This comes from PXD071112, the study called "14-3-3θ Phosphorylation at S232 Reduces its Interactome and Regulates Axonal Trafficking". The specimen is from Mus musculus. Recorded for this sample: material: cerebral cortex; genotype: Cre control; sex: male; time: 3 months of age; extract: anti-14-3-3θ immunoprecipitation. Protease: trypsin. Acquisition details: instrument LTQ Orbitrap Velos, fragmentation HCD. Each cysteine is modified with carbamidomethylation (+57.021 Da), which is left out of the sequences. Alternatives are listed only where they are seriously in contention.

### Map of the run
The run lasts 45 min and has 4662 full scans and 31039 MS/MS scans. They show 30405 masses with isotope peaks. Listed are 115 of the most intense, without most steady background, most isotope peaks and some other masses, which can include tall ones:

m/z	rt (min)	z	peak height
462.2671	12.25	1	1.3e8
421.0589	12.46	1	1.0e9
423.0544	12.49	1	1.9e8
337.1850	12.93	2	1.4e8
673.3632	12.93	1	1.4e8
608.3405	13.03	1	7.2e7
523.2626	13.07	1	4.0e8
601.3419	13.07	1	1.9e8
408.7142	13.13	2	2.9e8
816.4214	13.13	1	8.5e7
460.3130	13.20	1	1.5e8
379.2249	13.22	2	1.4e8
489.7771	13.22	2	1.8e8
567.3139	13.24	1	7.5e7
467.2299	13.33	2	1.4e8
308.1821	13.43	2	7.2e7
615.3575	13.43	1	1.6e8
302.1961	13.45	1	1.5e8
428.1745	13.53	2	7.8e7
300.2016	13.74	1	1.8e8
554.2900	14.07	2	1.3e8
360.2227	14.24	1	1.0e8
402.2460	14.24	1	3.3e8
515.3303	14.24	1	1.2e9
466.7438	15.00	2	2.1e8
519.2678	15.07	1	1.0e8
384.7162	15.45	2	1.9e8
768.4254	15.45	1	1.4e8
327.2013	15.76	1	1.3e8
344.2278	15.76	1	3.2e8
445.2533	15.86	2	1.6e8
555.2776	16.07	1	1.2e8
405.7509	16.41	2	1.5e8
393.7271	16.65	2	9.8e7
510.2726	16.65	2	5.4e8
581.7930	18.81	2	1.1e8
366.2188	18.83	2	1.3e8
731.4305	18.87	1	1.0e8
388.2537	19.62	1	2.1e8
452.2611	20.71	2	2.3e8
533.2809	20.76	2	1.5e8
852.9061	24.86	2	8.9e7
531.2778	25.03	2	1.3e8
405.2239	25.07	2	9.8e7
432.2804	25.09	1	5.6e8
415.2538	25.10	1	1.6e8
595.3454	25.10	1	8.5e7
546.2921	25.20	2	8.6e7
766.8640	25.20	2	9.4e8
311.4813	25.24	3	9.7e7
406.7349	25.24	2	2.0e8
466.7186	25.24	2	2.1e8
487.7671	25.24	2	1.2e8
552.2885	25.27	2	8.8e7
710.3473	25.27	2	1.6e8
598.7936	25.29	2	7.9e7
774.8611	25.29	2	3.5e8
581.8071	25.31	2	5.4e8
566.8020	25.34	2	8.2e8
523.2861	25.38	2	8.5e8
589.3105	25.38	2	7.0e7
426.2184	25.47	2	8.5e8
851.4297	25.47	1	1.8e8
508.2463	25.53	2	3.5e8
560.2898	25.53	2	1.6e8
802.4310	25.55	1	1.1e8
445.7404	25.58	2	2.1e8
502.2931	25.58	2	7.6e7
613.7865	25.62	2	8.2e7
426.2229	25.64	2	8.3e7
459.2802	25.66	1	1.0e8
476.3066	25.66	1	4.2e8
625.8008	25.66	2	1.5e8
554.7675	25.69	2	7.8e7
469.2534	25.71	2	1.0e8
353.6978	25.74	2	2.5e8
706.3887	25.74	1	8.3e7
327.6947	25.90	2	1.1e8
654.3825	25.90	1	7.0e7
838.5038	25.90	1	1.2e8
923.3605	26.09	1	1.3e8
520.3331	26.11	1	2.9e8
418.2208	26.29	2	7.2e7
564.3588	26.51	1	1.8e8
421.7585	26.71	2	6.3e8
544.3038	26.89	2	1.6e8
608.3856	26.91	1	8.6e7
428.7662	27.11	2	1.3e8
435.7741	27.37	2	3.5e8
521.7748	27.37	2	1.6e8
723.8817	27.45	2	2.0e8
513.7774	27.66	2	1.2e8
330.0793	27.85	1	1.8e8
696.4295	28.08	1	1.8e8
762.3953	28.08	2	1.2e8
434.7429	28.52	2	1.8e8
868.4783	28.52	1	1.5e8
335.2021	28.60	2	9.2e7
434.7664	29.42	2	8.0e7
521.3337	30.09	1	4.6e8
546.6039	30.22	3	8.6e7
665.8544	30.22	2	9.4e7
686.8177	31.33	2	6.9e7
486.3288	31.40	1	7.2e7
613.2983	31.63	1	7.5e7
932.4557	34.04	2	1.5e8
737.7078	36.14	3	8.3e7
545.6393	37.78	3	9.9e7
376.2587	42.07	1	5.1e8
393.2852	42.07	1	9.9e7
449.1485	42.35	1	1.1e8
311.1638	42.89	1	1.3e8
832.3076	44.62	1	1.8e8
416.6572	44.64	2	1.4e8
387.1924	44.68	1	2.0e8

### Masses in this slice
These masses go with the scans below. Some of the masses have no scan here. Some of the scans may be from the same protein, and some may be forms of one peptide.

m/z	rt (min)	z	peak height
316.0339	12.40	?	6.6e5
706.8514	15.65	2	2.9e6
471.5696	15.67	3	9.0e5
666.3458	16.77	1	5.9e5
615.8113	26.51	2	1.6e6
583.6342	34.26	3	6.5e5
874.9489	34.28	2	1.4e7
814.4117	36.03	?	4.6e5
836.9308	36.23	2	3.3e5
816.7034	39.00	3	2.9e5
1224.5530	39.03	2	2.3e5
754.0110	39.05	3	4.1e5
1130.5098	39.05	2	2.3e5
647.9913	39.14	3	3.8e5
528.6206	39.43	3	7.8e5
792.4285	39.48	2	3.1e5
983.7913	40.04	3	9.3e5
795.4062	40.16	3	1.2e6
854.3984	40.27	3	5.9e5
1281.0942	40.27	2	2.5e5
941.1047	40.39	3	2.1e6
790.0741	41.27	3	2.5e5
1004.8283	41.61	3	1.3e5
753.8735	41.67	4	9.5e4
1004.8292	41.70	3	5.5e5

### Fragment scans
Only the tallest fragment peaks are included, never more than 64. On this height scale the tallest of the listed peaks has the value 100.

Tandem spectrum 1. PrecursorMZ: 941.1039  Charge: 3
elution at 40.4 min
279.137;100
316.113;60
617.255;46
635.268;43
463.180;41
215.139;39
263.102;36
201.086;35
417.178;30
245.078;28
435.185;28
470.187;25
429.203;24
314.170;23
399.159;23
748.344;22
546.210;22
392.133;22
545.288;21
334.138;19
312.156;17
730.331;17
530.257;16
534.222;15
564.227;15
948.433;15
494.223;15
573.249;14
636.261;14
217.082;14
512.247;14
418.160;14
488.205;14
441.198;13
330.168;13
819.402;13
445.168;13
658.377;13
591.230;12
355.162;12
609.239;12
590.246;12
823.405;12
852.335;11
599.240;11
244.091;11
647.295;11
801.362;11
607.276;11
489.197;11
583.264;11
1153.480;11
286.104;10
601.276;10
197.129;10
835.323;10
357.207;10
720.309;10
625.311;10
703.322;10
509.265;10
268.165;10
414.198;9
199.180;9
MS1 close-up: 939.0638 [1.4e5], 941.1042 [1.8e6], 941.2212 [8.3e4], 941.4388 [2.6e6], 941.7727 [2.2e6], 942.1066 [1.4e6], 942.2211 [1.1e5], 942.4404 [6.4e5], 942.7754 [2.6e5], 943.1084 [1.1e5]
Fragment matches: y2 +IM[Oxidation] (279.137); b4 (435.185); b5 +E (564.227); b6 +A (635.268); b7 +I (748.344); b8 +A (819.402); b9 +E (948.433); y2-CH4SO (215.139); b4-H2O (417.178); b5-H2O (546.210); b6-H2O (617.255); b7-H2O (730.331); b8-H2O (801.362); int. EAI (314.170); int. DEA (316.113); int. AFD (334.138); int. AFDE (463.180); int. DSYK (494.223)
Top hit: TAFDEAIAELDTLNEDSYKDSTLIM[Oxidation]
Certainty: high
From: 14-3-3 protein theta (Ywhaq, P68254)

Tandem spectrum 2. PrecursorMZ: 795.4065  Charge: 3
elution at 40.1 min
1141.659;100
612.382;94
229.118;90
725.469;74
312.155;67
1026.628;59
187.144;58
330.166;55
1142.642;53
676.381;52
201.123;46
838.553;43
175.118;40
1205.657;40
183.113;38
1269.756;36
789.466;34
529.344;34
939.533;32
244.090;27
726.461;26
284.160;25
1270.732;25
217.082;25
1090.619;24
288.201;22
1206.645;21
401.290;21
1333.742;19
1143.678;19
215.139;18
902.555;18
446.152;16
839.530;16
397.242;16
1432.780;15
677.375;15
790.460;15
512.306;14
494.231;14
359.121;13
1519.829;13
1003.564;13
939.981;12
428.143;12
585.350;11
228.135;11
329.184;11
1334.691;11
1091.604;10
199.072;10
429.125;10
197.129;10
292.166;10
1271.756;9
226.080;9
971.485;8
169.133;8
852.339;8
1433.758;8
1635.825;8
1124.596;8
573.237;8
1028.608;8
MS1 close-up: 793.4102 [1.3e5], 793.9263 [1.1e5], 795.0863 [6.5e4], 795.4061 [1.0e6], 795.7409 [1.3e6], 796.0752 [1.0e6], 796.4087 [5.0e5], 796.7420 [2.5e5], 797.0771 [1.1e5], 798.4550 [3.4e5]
Fragment matches: y1 +R (175.118); y2 +L (288.201); y3 +L (401.290); y4 +Q (529.344); y5 +M[Oxidation] (676.381); y6 +I (789.466); y7 +L (902.555); y9 +ST (1090.619); y10 +D (1205.657); y11 +K (1333.742); y16++ (971.485); b2 +LD (229.118); b3 +T (330.166); y5-CH4SO (612.382); y6-CH4SO (725.469); y7-CH4SO (838.553); y9-CH4SO (1026.628); y10-CH4SO (1141.659); y11-CH4SO (1269.756); b3-H2O (312.155); a2 (201.123); int. TLN (329.184); int. NED (359.121); int. NEDS (446.152)
Top hit: LDTLNEDSYKDSTLIM[Oxidation]QLLR
Certainty: very high
From: 14-3-3 protein theta (Ywhaq, P68254) (or a close relative)

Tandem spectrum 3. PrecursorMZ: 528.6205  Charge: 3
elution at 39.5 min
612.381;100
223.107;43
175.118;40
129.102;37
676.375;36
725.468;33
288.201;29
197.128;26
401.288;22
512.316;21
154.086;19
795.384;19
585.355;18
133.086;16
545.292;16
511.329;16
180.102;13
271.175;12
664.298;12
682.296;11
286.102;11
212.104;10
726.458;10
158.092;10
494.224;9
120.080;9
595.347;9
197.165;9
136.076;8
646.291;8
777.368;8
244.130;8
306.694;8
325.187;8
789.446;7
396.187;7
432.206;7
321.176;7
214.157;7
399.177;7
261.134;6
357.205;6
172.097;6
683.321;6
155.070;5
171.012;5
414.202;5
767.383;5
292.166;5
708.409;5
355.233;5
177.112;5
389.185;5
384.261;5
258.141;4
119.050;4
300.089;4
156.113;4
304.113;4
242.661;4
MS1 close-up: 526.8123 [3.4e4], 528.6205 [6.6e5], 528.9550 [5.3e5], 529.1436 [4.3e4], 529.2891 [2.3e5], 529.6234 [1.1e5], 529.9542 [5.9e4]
Against scan 2, this peptide measures about 800.36 Da lighter. Shared peaks include scan 2's y1, y2, y3 and y5.
Fragment matches: y1 +R (175.118); y2 +L (288.201); y3 +L (401.288); y5 +M[Oxidation]Q (676.375); b4 (494.224); b6 +ST (682.296); b7 +L (795.384); y1-NH3 (158.092); y2-NH3 (271.175); y3-NH3 (384.261); y4-H2O (511.329); y4-NH3 (512.316); y5-CH4SO (612.381); y6-CH4SO (725.468); b6-H2O (664.298); b7-H2O (777.368); b7-H2O++ (389.185); a2 (223.107); int. DST-H2O (286.102); int. DST (304.113); int. QLL (355.233); int. KDST (432.206); imm(Y) (136.076)
Top hit: SYKDSTLIM[Oxidation]QLLR
Certainty: very high
From: 14-3-3 protein theta (Ywhaq, P68254) (or a close relative)

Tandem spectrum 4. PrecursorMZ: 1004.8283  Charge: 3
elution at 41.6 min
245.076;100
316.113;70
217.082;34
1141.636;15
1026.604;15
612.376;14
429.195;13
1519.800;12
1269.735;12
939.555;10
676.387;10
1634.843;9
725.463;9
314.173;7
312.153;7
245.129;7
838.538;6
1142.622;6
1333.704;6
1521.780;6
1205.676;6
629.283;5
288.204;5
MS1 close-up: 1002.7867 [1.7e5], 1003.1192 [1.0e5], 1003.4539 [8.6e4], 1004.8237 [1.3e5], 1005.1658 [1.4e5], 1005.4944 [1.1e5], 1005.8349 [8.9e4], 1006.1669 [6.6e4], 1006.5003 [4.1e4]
Relative to scan 2, the neutral mass is about 628.27 Da heavier. Recurring here: that scan's y2, y5 and y10.
Fragment matches: y2 +LR (288.204); y5 +M[Oxidation]QL (676.387); y10 (1205.676); b2 +DE (245.076); b3 +A (316.113); b4 +I (429.195); b6 +AE (629.283); a2 (217.082); int. EAI (314.173)
Top hit: DEAIAELDTLNEDSYKDSTLIM[Oxidation]QLLR
Certainty: high
From: 14-3-3 protein theta (Ywhaq, P68254)

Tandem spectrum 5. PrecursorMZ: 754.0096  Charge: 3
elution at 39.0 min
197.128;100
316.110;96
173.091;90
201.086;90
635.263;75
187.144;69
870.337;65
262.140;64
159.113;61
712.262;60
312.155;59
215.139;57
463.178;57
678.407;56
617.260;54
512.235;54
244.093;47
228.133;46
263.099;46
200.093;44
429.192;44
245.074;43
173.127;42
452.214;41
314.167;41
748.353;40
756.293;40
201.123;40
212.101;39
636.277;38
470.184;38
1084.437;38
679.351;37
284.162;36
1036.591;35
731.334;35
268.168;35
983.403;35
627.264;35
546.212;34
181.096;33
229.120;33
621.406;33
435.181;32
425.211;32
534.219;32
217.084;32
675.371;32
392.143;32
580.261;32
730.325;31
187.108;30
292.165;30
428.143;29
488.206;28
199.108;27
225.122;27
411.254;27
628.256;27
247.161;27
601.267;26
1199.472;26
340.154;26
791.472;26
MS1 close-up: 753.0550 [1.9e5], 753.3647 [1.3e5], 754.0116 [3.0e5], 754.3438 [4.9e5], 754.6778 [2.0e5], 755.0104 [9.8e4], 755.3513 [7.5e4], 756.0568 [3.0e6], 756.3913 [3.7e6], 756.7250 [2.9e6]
Compared with scan 1, this peptide measures about 561.28 Da lighter. Shared peaks include that scan's b4, b6 and b7.
Fragment matches: y2 +KD (262.140); y3 +Y (425.211); y4 +S (512.235); y5 +D (627.264); y6 +E (756.293); y7 +N (870.337); b2 +TA (173.091); b4 +FD (435.181); b6 +EA (635.263); b7 +I (748.353); b5-H2O (546.212); b6-H2O (617.260); a3 (292.165); int. FDE (392.143); int. AFDE (463.178)
Top hit: TAFDEAIAELDTLNEDSYKD
Certainty: very high
From: 14-3-3 protein theta (Ywhaq, P68254)

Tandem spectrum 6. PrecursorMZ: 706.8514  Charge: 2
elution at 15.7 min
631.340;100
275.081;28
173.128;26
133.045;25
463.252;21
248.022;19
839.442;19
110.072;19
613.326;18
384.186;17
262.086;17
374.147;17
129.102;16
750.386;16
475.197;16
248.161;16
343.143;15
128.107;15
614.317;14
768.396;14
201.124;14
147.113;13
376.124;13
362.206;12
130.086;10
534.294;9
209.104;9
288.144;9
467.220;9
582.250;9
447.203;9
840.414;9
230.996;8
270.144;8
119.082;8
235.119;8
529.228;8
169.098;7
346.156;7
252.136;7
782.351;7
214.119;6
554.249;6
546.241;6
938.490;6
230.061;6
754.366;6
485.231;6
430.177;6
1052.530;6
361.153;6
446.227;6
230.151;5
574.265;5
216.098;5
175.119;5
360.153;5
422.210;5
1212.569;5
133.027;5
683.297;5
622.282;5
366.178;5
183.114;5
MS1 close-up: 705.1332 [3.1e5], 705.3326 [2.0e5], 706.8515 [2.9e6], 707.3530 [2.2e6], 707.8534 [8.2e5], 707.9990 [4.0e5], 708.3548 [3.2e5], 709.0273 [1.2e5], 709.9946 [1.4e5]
Fragment matches: y1 +K (147.113); y2 +T (248.161); y3 +N (362.206); y4 +T (463.252); y5 +A (534.294); y6 +P (631.340); y7 +H (768.396); y8 +A (839.442); y9 +V (938.490); y10 +N (1052.530); y11 +C (1212.569); b2 +VT (201.124); b3 +C (361.153); b4 +N (475.197); b5 +V (574.265); b7 +AH (782.351); y1-H2O (129.102); y1-NH3 (130.086); y2-H2O (230.151); y4-NH3 (446.227); y6-H2O (613.326); y6-NH3 (614.317); y7-H2O (750.386); b2-H2O (183.114); b3-H2O (343.143); b9-NH3++ (467.220); a2 (173.128); a4 (447.203); a7 (754.366); int. PA (169.098); int. AH (209.104); int. NV (214.119); int. TN (216.098); int. HP (235.119); int. PAT-H2O (252.136); int. TC (262.086); int. PAT (270.144); int. CN (275.081); int. CNV (374.147); int. PATN (384.186); int. PATNT (485.231); imm(H) (110.072)
Top hit: VTCNVAHPATNTK
Certainty: very high

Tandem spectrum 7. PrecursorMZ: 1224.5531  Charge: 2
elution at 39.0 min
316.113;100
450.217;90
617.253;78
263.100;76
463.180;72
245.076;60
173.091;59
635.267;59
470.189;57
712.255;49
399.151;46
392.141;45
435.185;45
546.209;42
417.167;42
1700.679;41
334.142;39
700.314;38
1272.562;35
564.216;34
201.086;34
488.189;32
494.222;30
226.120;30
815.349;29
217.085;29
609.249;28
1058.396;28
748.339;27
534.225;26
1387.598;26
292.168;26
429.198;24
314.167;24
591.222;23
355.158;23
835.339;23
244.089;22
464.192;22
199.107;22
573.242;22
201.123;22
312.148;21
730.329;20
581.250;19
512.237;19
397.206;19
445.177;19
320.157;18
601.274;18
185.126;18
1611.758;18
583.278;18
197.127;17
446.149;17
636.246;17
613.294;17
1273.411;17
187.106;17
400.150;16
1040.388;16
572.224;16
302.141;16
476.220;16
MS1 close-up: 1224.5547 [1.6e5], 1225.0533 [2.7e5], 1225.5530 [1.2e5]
Compared with scan 5, this peptide measures about 188.08 Da heavier. The two peak together, so the shorter may have broken off the longer in the ion source. The peaks in common include scan 5's b2, b4, b6 and b7. Moved by the same mass: that scan's y2 to 450.217 (y4 here), y3 to 613.294 (y5 here), y4 to 700.314 (y6 here), y5 to 815.349 (y7 here).
Fragment matches: y4 (450.217); y5 +Y (613.294); y6 +S (700.314); y7 +D (815.349); y11 (1272.562); y12 +D (1387.598); b2 +TA (173.091); b3 +F (320.157); b4 +D (435.185); b6 +EA (635.267); b7 +I (748.339); b5-H2O (546.209); b6-H2O (617.253); b7-H2O (730.329); a3 (292.168); int. DEA (316.113); int. AFD (334.142); int. DEAI (429.198); int. NEDS (446.149); int. AFDE (463.180); int. DSYK (494.222)
Top hit: TAFDEAIAELDTLNEDSYKDST
Certainty: very high
From: 14-3-3 protein theta (Ywhaq, P68254)

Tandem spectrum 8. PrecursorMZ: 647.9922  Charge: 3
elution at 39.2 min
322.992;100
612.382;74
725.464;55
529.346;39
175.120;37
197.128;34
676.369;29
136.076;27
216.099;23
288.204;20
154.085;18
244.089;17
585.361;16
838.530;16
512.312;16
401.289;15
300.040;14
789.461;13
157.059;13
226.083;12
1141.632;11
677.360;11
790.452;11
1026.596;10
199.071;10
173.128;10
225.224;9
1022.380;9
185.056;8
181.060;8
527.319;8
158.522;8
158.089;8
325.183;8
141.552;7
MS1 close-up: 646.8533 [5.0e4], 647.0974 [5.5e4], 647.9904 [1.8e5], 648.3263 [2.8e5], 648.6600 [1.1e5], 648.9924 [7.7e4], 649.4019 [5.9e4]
Against scan 3, the neutral mass is about 358.12 Da heavier. The peaks in common include scan 3's y1, y2, y3 and y5.
Fragment matches: y1 +R (175.120); y2 +L (288.204); y3 +L (401.289); y4 +Q (529.346); y5 +M[Oxidation] (676.369); y6 +I (789.461); b2 +NE (244.089); y4-NH3 (512.312); y5-CH4SO (612.382); y6-CH4SO (725.464); b2-H2O (226.083); a2 (216.099); imm(Y) (136.076)
Top hit: NEDSYKDSTLIM[Oxidation]QLLR
Certainty: high
From: 14-3-3 protein theta (Ywhaq, P68254) (or a close relative)

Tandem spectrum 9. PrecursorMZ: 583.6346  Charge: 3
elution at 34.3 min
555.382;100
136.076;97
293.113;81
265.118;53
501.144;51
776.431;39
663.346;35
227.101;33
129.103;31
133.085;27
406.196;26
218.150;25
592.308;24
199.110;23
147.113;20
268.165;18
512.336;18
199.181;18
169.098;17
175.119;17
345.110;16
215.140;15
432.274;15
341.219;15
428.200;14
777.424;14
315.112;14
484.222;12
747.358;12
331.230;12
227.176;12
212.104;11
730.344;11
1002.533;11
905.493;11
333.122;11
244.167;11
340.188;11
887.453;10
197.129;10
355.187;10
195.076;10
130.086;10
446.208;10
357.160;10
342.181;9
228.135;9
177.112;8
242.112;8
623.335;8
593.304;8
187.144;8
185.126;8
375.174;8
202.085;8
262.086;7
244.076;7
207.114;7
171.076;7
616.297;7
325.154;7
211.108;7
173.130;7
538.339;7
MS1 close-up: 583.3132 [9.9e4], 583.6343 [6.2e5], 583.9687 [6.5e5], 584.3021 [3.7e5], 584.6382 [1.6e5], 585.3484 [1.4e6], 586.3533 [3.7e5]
Fragment matches: y1 +K (147.113); y2 +A (218.150); y3 +L (331.230); y4 +T (432.274); y5 +C (592.308); y6 +A (663.346); y7 +L (776.431); y8 +E (905.493); y9 +P (1002.533); b2 +YE (293.113); b3 +I (406.196); b6 +LNN (747.358); y1-H2O (129.103); y1-NH3 (130.086); y8-H2O (887.453); b5-NH3 (616.297); b6-NH3 (730.344); a2 (265.118); int. LA (185.126); int. TL-CO (187.144); int. TL-H2O (197.129); int. IL-CO (199.181); int. NP (212.104); int. TL (215.140); int. PE (227.101); int. IL (227.176); int. LN (228.135); int. CT-H2O (244.076); int. CT (262.086); int. ACT-H2O (315.112); int. ACT (333.122); int. PEL (340.188); int. ILN (341.219); int. LACT (446.208); imm(Y) (136.076)
Top hit: YEILNNPELACTLAK
Certainty: very high
From: 14-3-3 protein theta (Ywhaq, P68254)

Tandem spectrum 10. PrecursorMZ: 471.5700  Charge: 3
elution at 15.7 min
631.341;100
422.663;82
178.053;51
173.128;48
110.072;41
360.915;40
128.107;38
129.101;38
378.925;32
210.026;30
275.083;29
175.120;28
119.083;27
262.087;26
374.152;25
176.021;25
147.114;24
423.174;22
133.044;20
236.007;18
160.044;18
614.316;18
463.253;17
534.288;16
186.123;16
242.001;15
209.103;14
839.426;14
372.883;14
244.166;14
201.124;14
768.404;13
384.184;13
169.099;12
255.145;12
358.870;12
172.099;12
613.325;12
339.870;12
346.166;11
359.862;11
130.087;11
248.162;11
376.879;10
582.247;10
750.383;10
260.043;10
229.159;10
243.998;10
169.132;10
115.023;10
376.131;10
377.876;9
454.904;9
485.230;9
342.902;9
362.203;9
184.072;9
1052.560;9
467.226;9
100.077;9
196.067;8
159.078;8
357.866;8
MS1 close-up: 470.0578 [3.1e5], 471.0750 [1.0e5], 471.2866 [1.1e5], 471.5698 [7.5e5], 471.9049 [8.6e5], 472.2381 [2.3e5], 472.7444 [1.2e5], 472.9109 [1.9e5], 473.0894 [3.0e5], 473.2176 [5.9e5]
The same neutral mass as scan 6, at another charge and at about the same time. Shared peaks include that scan's y1, y2, y3, y4, y5, y6, y7 and y8.
Fragment matches: y1 +K (147.114); y2 +T (248.162); y3 +N (362.203); y4 +T (463.253); y5 +A (534.288); y6 +P (631.341); y7 +H (768.404); y8 +A (839.426); y10 +NV (1052.560); b2 +VT (201.124); y1-H2O (129.101); y1-NH3 (130.087); y6-H2O (613.325); y6-NH3 (614.316); y7-H2O (750.383); a2 (173.128); int. CNV (374.152); int. TCN (376.131); imm(H) (110.072); imm(C(cam)) (133.044)
Top hit: VTCNVAHPATNTK
Certainty: very high

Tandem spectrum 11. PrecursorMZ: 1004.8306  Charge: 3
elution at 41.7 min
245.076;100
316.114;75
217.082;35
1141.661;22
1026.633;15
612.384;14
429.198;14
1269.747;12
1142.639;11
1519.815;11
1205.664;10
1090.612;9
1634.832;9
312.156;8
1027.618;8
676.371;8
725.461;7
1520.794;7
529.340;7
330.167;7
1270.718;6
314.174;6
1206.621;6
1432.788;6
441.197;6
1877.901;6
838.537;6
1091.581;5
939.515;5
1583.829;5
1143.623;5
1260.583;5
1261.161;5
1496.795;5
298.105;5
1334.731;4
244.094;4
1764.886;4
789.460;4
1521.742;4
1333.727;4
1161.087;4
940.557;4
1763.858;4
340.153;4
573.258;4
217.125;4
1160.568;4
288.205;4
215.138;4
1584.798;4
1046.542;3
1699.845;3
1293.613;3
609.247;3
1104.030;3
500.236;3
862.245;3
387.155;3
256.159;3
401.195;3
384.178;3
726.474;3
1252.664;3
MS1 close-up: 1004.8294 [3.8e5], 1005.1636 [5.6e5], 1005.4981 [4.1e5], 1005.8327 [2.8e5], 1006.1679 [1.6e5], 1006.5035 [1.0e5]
The same precursor as scan 4 and at about the same time. The peaks in common include that scan's b2, b3, b4, y2, y5 and y10.
Fragment matches: y2 +LR (288.205); y4 +QL (529.340); y5 +M[Oxidation] (676.371); y6 +I (789.460); y9 +STL (1090.612); y10 +D (1205.664); y11 +K (1333.727); y12 +Y (1496.795); y13 +S (1583.829); b2 +DE (245.076); b3 +A (316.114); b4 +I (429.198); b5 +A (500.236); y6-CH4SO (725.461); y11-CH4SO (1269.747); b3-H2O (298.105); a2 (217.082); int. TL (215.138); int. NE (244.094); y11 isotope (1334.731)
Top hit: DEAIAELDTLNEDSYKDSTLIM[Oxidation]QLLR
Certainty: very high
From: 14-3-3 protein theta (Ywhaq, P68254)

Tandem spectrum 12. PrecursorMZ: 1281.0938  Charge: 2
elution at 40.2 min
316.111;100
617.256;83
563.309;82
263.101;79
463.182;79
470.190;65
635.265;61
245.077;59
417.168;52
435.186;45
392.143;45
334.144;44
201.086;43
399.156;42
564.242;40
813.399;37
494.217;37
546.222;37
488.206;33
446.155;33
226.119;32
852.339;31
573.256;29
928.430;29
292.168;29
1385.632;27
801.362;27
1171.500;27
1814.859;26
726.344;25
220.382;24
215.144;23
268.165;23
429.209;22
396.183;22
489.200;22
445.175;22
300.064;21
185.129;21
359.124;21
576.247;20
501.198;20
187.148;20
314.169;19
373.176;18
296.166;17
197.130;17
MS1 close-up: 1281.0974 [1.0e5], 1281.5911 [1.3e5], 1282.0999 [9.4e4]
Relative to scan 7, this peptide measures about 113.08 Da heavier. Shared peaks include scan 7's b4 and b6. Shifted by that mass: that scan's y4 to 563.309 (y5 here), y6 to 813.399 (y7 here), y7 to 928.430 (y8 here), y11 to 1385.632 (y12 here).
Fragment matches: y5 (563.309); y7 +SY (813.399); y8 +D (928.430); y10 +NE (1171.500); y12 +TL (1385.632); b4 (435.186); b6 +EA (635.265); b5-H2O (546.222); b6-H2O (617.256); b8-H2O (801.362); a3 (292.168); int. EAI (314.169); int. DEA (316.111); int. FDE (392.143); int. AFDE (463.182)
Top hit: TAFDEAIAELDTLNEDSYKDSTL
Certainty: high
From: 14-3-3 protein theta (Ywhaq, P68254)

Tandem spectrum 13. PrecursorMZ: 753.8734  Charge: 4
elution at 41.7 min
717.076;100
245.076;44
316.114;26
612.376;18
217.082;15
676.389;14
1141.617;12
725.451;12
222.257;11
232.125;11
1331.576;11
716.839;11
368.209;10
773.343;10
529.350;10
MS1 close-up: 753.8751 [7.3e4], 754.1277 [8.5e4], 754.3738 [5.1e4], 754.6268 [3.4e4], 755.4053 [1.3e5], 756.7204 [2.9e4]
Same neutral mass as scan 4, in a different charge state and at about the same time. The peaks in common include that scan's b2, b3 and y5.
Fragment matches: y4 (529.350); y5 +M[Oxidation] (676.389); b2 +DE (245.076); b3 +A (316.114); a2 (217.082)
Top hit: DEAIAELDTLNEDSYKDSTLIM[Oxidation]QLLR
Certainty: low
From: 14-3-3 protein theta (Ywhaq, P68254), if the peptide is right

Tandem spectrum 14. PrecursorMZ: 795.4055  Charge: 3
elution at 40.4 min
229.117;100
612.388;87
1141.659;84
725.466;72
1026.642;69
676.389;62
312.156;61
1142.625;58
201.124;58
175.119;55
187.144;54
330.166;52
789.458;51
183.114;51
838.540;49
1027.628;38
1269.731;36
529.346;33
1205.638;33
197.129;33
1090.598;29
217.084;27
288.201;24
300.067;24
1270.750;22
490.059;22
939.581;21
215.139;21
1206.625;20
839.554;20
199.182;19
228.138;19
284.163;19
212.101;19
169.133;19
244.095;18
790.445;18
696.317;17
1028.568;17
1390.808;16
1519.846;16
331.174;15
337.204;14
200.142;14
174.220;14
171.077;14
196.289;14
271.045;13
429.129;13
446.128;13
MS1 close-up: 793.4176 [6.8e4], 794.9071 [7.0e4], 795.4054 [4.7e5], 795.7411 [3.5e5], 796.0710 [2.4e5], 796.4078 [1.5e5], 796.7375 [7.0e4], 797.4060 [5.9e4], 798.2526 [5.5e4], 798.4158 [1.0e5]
The same precursor as scan 2 and at about the same time. Recurring here: scan 2's b2, b3, y1, y2, y4, y5, y6 and y10.
Fragment matches: y1 +R (175.119); y2 +L (288.201); y4 +QL (529.346); y5 +M[Oxidation] (676.389); y6 +I (789.458); y10 (1205.638); b2 +LD (229.117); b3 +T (330.166); y6-CH4SO (725.466); y10-CH4SO (1141.659); y13-CH4SO (1519.846); b3-H2O (312.156); a2 (201.124)
Top hit: LDTLNEDSYKDSTLIM[Oxidation]QLLR
Certainty: high
From: 14-3-3 protein theta (Ywhaq, P68254) (or a close relative)

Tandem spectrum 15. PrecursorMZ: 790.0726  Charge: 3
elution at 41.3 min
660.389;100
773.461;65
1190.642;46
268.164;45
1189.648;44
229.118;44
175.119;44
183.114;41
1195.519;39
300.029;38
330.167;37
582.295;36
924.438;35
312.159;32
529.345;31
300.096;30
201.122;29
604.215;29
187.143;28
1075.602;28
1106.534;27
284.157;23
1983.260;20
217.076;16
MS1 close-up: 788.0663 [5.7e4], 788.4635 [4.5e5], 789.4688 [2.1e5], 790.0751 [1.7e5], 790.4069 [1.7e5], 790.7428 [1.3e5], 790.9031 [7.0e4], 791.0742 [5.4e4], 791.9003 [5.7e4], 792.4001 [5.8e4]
Compared with scan 14, the neutral mass is about 16.00 Da lighter. Recurring here: scan 14's b2, b3, y1 and y4. Shifted by that mass: that scan's y5 to 660.389, y6 to 773.461, y10 to 1189.648.
Fragment matches: y1 +R (175.119); y4 +QLL (529.345); y5 +M (660.389); y6 +I (773.461); y10 (1189.648); b2 +LD (229.118); b3 +T (330.167); b3-H2O (312.159); a2 (201.122); y10 isotope (1190.642)
Top hit: LDTLNEDSYKDSTLIMQLLR
Certainty: high
From: 14-3-3 protein theta (Ywhaq, P68254) (or a close relative)

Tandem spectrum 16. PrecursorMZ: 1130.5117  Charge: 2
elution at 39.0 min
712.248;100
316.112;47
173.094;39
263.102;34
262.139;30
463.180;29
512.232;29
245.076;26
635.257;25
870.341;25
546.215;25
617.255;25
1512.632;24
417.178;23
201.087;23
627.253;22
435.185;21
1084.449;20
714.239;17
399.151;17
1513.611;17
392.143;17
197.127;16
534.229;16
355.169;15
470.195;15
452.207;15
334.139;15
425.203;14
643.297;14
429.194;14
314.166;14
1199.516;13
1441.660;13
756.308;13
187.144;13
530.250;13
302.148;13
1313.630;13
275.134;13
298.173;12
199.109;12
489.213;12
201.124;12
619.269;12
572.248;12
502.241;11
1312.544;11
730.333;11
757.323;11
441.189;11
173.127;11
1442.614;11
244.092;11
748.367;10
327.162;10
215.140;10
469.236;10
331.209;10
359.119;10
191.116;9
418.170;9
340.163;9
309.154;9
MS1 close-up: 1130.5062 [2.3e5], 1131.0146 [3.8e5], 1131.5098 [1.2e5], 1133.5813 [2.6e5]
Same neutral mass as scan 5, at another charge and at about the same time. The peaks in common include that scan's b4, b6, y2, y3, y4, y5, y6 and y7.
Fragment matches: y2 +KD (262.139); y3 +Y (425.203); y4 +S (512.232); y5 +D (627.253); y6 +E (756.308); y7 +N (870.341); y10 +DTL (1199.516); y12 +EL (1441.660); b2 +TA (173.094); b4 +FD (435.185); b6 +EA (635.257); b3-H2O (302.148); b4-H2O (417.178); b5-H2O (546.215); b6-H2O (617.255); b7-H2O (730.333); int. DEA (316.112); int. AFD (334.139); int. NED (359.119); int. FDE (392.143); int. DEAI (429.194); int. AFDE (463.180)
Top hit: TAFDEAIAELDTLNEDSYKD
Certainty: very high
From: 14-3-3 protein theta (Ywhaq, P68254)

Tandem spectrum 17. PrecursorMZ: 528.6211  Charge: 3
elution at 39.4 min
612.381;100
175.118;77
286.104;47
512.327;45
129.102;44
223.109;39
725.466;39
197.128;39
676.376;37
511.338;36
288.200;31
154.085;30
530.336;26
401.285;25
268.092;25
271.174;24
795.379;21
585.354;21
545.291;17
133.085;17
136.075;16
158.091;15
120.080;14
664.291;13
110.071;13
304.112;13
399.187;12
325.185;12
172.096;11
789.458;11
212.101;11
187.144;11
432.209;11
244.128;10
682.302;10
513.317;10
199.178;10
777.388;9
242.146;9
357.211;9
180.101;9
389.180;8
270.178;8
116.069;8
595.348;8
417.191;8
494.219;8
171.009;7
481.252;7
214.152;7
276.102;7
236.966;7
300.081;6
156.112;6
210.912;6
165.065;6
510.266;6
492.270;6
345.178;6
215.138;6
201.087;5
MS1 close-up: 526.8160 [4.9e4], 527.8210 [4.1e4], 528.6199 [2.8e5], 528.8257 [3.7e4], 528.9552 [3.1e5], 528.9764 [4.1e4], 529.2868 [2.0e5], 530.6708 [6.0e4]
The same precursor as scan 3 and at about the same time. Shared peaks include that scan's b4, b6, b7, y1, y2, y3 and y5.
Fragment matches: y1 +R (175.118); y2 +L (288.200); y3 +L (401.285); y5 +M[Oxidation]Q (676.376); y6 +I (789.458); b4 (494.219); b6 +ST (682.302); b7 +L (795.379); y1-NH3 (158.091); y2-NH3 (271.174); y5-CH4SO (612.381); b6-H2O (664.291); a2 (223.109); int. DST (304.112); int. IM[Oxidation]Q (389.180); int. KDST (432.209); imm(Y) (136.075)
Top hit: SYKDSTLIM[Oxidation]QLLR
Certainty: very high
From: 14-3-3 protein theta (Ywhaq, P68254) (or a close relative)

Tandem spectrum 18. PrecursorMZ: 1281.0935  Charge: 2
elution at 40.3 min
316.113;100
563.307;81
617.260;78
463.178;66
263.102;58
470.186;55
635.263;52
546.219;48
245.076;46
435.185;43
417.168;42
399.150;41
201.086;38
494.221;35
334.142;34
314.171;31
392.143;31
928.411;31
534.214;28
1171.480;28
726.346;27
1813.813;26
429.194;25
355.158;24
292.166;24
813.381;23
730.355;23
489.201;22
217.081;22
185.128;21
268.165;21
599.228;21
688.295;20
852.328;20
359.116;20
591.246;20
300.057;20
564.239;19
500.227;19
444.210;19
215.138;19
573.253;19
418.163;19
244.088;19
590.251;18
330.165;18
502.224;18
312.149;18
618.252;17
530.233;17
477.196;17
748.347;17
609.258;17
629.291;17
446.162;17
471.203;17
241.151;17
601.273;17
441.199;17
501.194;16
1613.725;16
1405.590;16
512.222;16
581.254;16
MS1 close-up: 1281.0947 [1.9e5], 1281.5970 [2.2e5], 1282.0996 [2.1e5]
The same precursor as scan 12 and at about the same time. Recurring here: that scan's b4, b6, y5, y7 and y8.
Fragment matches: y5 (563.307); y7 +SY (813.381); y8 +D (928.411); y14 (1613.725); y16 +AE (1813.813); b4 (435.185); b5 +E (564.239); b6 +A (635.263); b7 +I (748.347); y2-H2O (215.138); b4-H2O (417.168); b5-H2O (546.219); b6-H2O (617.260); b7-H2O (730.355); a3 (292.166); int. EAI (314.171); int. DEA (316.113); int. LDT (330.165); int. NED (359.116); int. FDE (392.143); int. DEAI (429.194); int. AFDE (463.178); int. DSYK (494.221)
Top hit: TAFDEAIAELDTLNEDSYKDSTL
Certainty: high
From: 14-3-3 protein theta (Ywhaq, P68254)

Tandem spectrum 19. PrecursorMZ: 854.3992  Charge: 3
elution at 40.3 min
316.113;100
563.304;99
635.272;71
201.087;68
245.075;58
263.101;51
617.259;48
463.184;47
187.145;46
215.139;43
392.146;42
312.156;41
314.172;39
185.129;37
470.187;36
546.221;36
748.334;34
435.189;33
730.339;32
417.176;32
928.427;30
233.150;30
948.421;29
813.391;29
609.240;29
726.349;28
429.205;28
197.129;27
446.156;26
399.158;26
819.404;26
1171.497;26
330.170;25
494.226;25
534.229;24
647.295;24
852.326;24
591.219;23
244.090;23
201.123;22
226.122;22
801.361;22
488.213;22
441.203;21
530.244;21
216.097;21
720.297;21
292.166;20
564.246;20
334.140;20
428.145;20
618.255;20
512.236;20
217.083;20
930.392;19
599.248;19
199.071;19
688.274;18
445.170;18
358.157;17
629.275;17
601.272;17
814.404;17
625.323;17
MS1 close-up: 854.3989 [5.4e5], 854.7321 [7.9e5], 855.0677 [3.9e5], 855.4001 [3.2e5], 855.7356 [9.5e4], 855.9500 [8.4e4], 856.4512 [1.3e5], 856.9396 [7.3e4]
Same neutral mass as scan 12, at another charge and at about the same time. The peaks in common include scan 12's b4, b6, y5, y7, y8 and y10.
Fragment matches: y2 +TL (233.150); y5 +KDS (563.304); y7 +SY (813.391); y8 +D (928.427); y10 +NE (1171.497); b4 (435.189); b6 +EA (635.272); b8 +IA (819.404); b9 +E (948.421); y2-H2O (215.139); b4-H2O (417.176); b5-H2O (546.221); b6-H2O (617.259); b7-H2O (730.339); a3 (292.166); int. EAI (314.172); int. DEA (316.113); int. AFD (334.140); int. FDE (392.146); int. NEDS (446.156); int. AFDE (463.184); int. DSYK (494.226)
Top hit: TAFDEAIAELDTLNEDSYKDSTL
Certainty: high
From: 14-3-3 protein theta (Ywhaq, P68254)

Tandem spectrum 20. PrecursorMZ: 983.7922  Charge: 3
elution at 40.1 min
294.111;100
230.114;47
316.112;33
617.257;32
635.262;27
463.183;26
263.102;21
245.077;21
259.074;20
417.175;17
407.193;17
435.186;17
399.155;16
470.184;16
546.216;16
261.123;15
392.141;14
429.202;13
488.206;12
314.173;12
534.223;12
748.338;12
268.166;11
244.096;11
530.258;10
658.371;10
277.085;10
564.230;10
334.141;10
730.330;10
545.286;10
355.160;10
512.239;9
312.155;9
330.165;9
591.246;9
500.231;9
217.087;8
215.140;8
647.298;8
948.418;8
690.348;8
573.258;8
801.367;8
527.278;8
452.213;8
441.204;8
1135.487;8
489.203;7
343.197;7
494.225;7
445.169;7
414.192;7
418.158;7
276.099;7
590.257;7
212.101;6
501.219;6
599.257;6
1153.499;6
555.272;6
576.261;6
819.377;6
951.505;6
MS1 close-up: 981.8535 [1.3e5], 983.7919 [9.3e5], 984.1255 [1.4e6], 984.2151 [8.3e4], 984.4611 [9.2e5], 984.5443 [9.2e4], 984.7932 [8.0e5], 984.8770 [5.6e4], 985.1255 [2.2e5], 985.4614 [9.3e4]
Compared with scan 1, the neutral mass is about 128.06 Da heavier. Shared peaks include scan 1's b4, b5, b6, b7 and b9. Shifted by that mass: that scan's y2 to 407.193 (y3 here).
Fragment matches: y2 +M[Oxidation]Q (294.111); y3 +I (407.193); b4 (435.186); b5 +E (564.230); b6 +A (635.262); b7 +I (748.338); b8 +A (819.377); b9 +E (948.418); y2-CH4SO (230.114); y2-H2O (276.099); y2-NH3 (277.085); y3-CH4SO (343.197); y6-H2O (690.348); b4-H2O (417.175); b5-H2O (546.216); b6-H2O (617.257); b7-H2O (730.330); b8-H2O (801.367); int. LDT-H2O (312.155); int. DEA (316.112); int. LDT (330.165); int. FDE (392.141)
Top hit: TAFDEAIAELDTLNEDSYKDSTLIM[Oxidation]Q
Certainty: high
From: 14-3-3 protein theta (Ywhaq, P68254)

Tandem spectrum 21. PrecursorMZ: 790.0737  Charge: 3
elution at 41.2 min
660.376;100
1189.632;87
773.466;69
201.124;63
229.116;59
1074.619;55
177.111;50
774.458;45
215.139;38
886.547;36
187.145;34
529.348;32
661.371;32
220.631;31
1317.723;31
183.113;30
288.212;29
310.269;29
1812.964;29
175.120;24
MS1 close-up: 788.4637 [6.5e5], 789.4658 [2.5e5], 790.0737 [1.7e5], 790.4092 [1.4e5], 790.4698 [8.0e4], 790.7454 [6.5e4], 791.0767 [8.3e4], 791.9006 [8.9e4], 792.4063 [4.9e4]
Same precursor as scan 15 and at about the same time. The peaks in common include that scan's b2, y1, y4, y5, y6 and y10.
Fragment matches: y1 +R (175.120); y4 +QLL (529.348); y5 +M (660.376); y6 +I (773.466); y7 +L (886.547); y9 +ST (1074.619); y10 +D (1189.632); y11 +K (1317.723); b2 +LD (229.116); a2 (201.124); int. TL (215.139)
Top hit: LDTLNEDSYKDSTLIMQLLR
Certainty: high
From: 14-3-3 protein theta (Ywhaq, P68254) (or a close relative)

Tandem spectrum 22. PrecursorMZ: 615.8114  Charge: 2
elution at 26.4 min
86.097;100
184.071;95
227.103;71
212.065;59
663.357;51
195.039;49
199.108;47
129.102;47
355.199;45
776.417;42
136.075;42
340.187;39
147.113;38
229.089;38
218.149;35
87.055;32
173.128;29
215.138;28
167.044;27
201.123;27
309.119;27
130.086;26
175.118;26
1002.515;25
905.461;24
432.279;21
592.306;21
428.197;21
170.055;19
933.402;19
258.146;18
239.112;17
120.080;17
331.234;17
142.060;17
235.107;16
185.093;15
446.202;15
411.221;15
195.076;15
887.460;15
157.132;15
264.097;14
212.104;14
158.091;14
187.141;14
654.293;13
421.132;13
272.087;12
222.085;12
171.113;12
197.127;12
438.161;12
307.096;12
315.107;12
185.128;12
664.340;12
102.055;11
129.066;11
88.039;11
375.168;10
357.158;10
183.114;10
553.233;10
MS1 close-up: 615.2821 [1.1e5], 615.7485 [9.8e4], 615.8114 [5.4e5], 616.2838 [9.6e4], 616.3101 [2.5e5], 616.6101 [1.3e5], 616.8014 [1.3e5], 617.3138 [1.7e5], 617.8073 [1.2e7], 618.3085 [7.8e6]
Against scan 9, the neutral mass is about 518.27 Da lighter. The peaks in common include scan 9's y1, y2, y3, y4, y5, y6, y7 and y9. Moved by the same mass: that scan's b6 to 229.089 (b2 here).
Fragment matches: y1 +K (147.113); y2 +A (218.149); y3 +L (331.234); y4 +T (432.279); y5 +C (592.306); y6 +A (663.357); y7 +L (776.417); y8 +E (905.461); y9 +P (1002.515); b2 +NN (229.089); y1-H2O (129.102); y1-NH3 (130.086); y2-NH3 (201.123); y8-H2O (887.460); b2-NH3 (212.065); b3-NH3 (309.119); b4-NH3 (438.161); a1 (87.055); int. PEL (340.187); int. CTL-H2O (357.158); int. CTL (375.168); int. PELA (411.221); int. LACT (446.202); imm(L/I) (86.097); imm(E) (102.055)
Top hit: NNPELACTLAK
Certainty: very high
From: 14-3-3 protein theta (Ywhaq, P68254)

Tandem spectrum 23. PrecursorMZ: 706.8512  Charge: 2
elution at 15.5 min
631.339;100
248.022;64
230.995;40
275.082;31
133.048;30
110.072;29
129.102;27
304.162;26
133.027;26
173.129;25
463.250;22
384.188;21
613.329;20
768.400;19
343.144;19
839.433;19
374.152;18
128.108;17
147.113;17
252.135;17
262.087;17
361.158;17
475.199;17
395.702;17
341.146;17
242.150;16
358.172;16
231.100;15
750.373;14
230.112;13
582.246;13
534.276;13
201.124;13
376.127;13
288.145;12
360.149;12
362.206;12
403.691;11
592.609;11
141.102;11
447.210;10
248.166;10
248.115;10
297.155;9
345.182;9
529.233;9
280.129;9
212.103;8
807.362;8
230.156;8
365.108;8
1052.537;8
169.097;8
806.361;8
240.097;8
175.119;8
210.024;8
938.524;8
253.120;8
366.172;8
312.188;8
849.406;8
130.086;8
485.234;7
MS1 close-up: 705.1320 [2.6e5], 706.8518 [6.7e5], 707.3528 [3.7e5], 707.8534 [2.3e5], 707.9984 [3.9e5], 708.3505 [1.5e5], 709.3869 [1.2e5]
The same neutral mass as scan 10, in a different charge state and at about the same time. The peaks in common include scan 10's b2, y1, y3, y4, y6, y7, y8 and y10.
Fragment matches: y1 +K (147.113); y3 +NT (362.206); y4 +T (463.250); y6 +PA (631.339); y7 +H (768.400); y8 +A (839.433); y10 +NV (1052.537); b2 +VT (201.124); b3 +C (361.158); b4 +N (475.199); y1-H2O (129.102); y1-NH3 (130.086); y3-NH3 (345.182); y6-H2O (613.329); b3-H2O (343.144); a2 (173.129); int. CNV (374.152); int. TCN (376.127); int. PATN (384.188); int. PATNT (485.234); imm(H) (110.072)
Top hit: VTCNVAHPATNTK
Certainty: very high

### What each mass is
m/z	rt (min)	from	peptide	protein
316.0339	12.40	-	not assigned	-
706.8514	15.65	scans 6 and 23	VTCNVAHPATNTK	-
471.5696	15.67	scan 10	VTCNVAHPATNTK	-
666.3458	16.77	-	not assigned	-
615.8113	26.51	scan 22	NNPELACTLAK	Ywhaq
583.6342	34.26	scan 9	YEILNNPELACTLAK	Ywhaq
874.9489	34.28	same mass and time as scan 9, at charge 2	YEILNNPELACTLAK	Ywhaq
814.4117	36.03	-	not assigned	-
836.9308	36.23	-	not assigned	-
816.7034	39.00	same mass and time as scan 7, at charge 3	TAFDEAIAELDTLNEDSYKDST	Ywhaq
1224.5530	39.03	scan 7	TAFDEAIAELDTLNEDSYKDST	Ywhaq
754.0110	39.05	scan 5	TAFDEAIAELDTLNEDSYKD	Ywhaq
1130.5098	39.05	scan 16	TAFDEAIAELDTLNEDSYKD	Ywhaq
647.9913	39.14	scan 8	NEDSYKDSTLIM[Oxidation]QLLR	Ywhaq (or a close relative)
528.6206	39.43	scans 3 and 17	SYKDSTLIM[Oxidation]QLLR	Ywhaq (or a close relative)
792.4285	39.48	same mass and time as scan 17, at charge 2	SYKDSTLIM[Oxidation]QLLR	Ywhaq (or a close relative)
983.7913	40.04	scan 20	TAFDEAIAELDTLNEDSYKDSTLIM[Oxidation]Q	Ywhaq
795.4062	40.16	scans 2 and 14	LDTLNEDSYKDSTLIM[Oxidation]QLLR	Ywhaq (or a close relative)
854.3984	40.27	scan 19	TAFDEAIAELDTLNEDSYKDSTL	Ywhaq
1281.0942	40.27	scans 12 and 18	TAFDEAIAELDTLNEDSYKDSTL	Ywhaq
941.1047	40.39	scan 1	TAFDEAIAELDTLNEDSYKDSTLIM[Oxidation]	Ywhaq
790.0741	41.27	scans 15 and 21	LDTLNEDSYKDSTLIMQLLR	Ywhaq (or a close relative)
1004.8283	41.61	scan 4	DEAIAELDTLNEDSYKDSTLIM[Oxidation]QLLR	Ywhaq
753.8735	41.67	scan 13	DEAIAELDTLNEDSYKDSTLIM[Oxidation]QLLR (uncertain)	Ywhaq, if the peptide is right
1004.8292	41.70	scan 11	DEAIAELDTLNEDSYKDSTLIM[Oxidation]QLLR	Ywhaq

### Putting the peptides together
- Scans 1, 2, 3, 4, 5, 7, 8, 9, 11, 12, 14, 15, 16, 17, 18, 19, 20, 21 and 22: 11 peptides of 14-3-3 protein theta (Ywhaq, P68254). These scans cover residues 179-222 of its 245 residues. 3 of the peptides could also come from a close relative. Scan 13 may belong here too.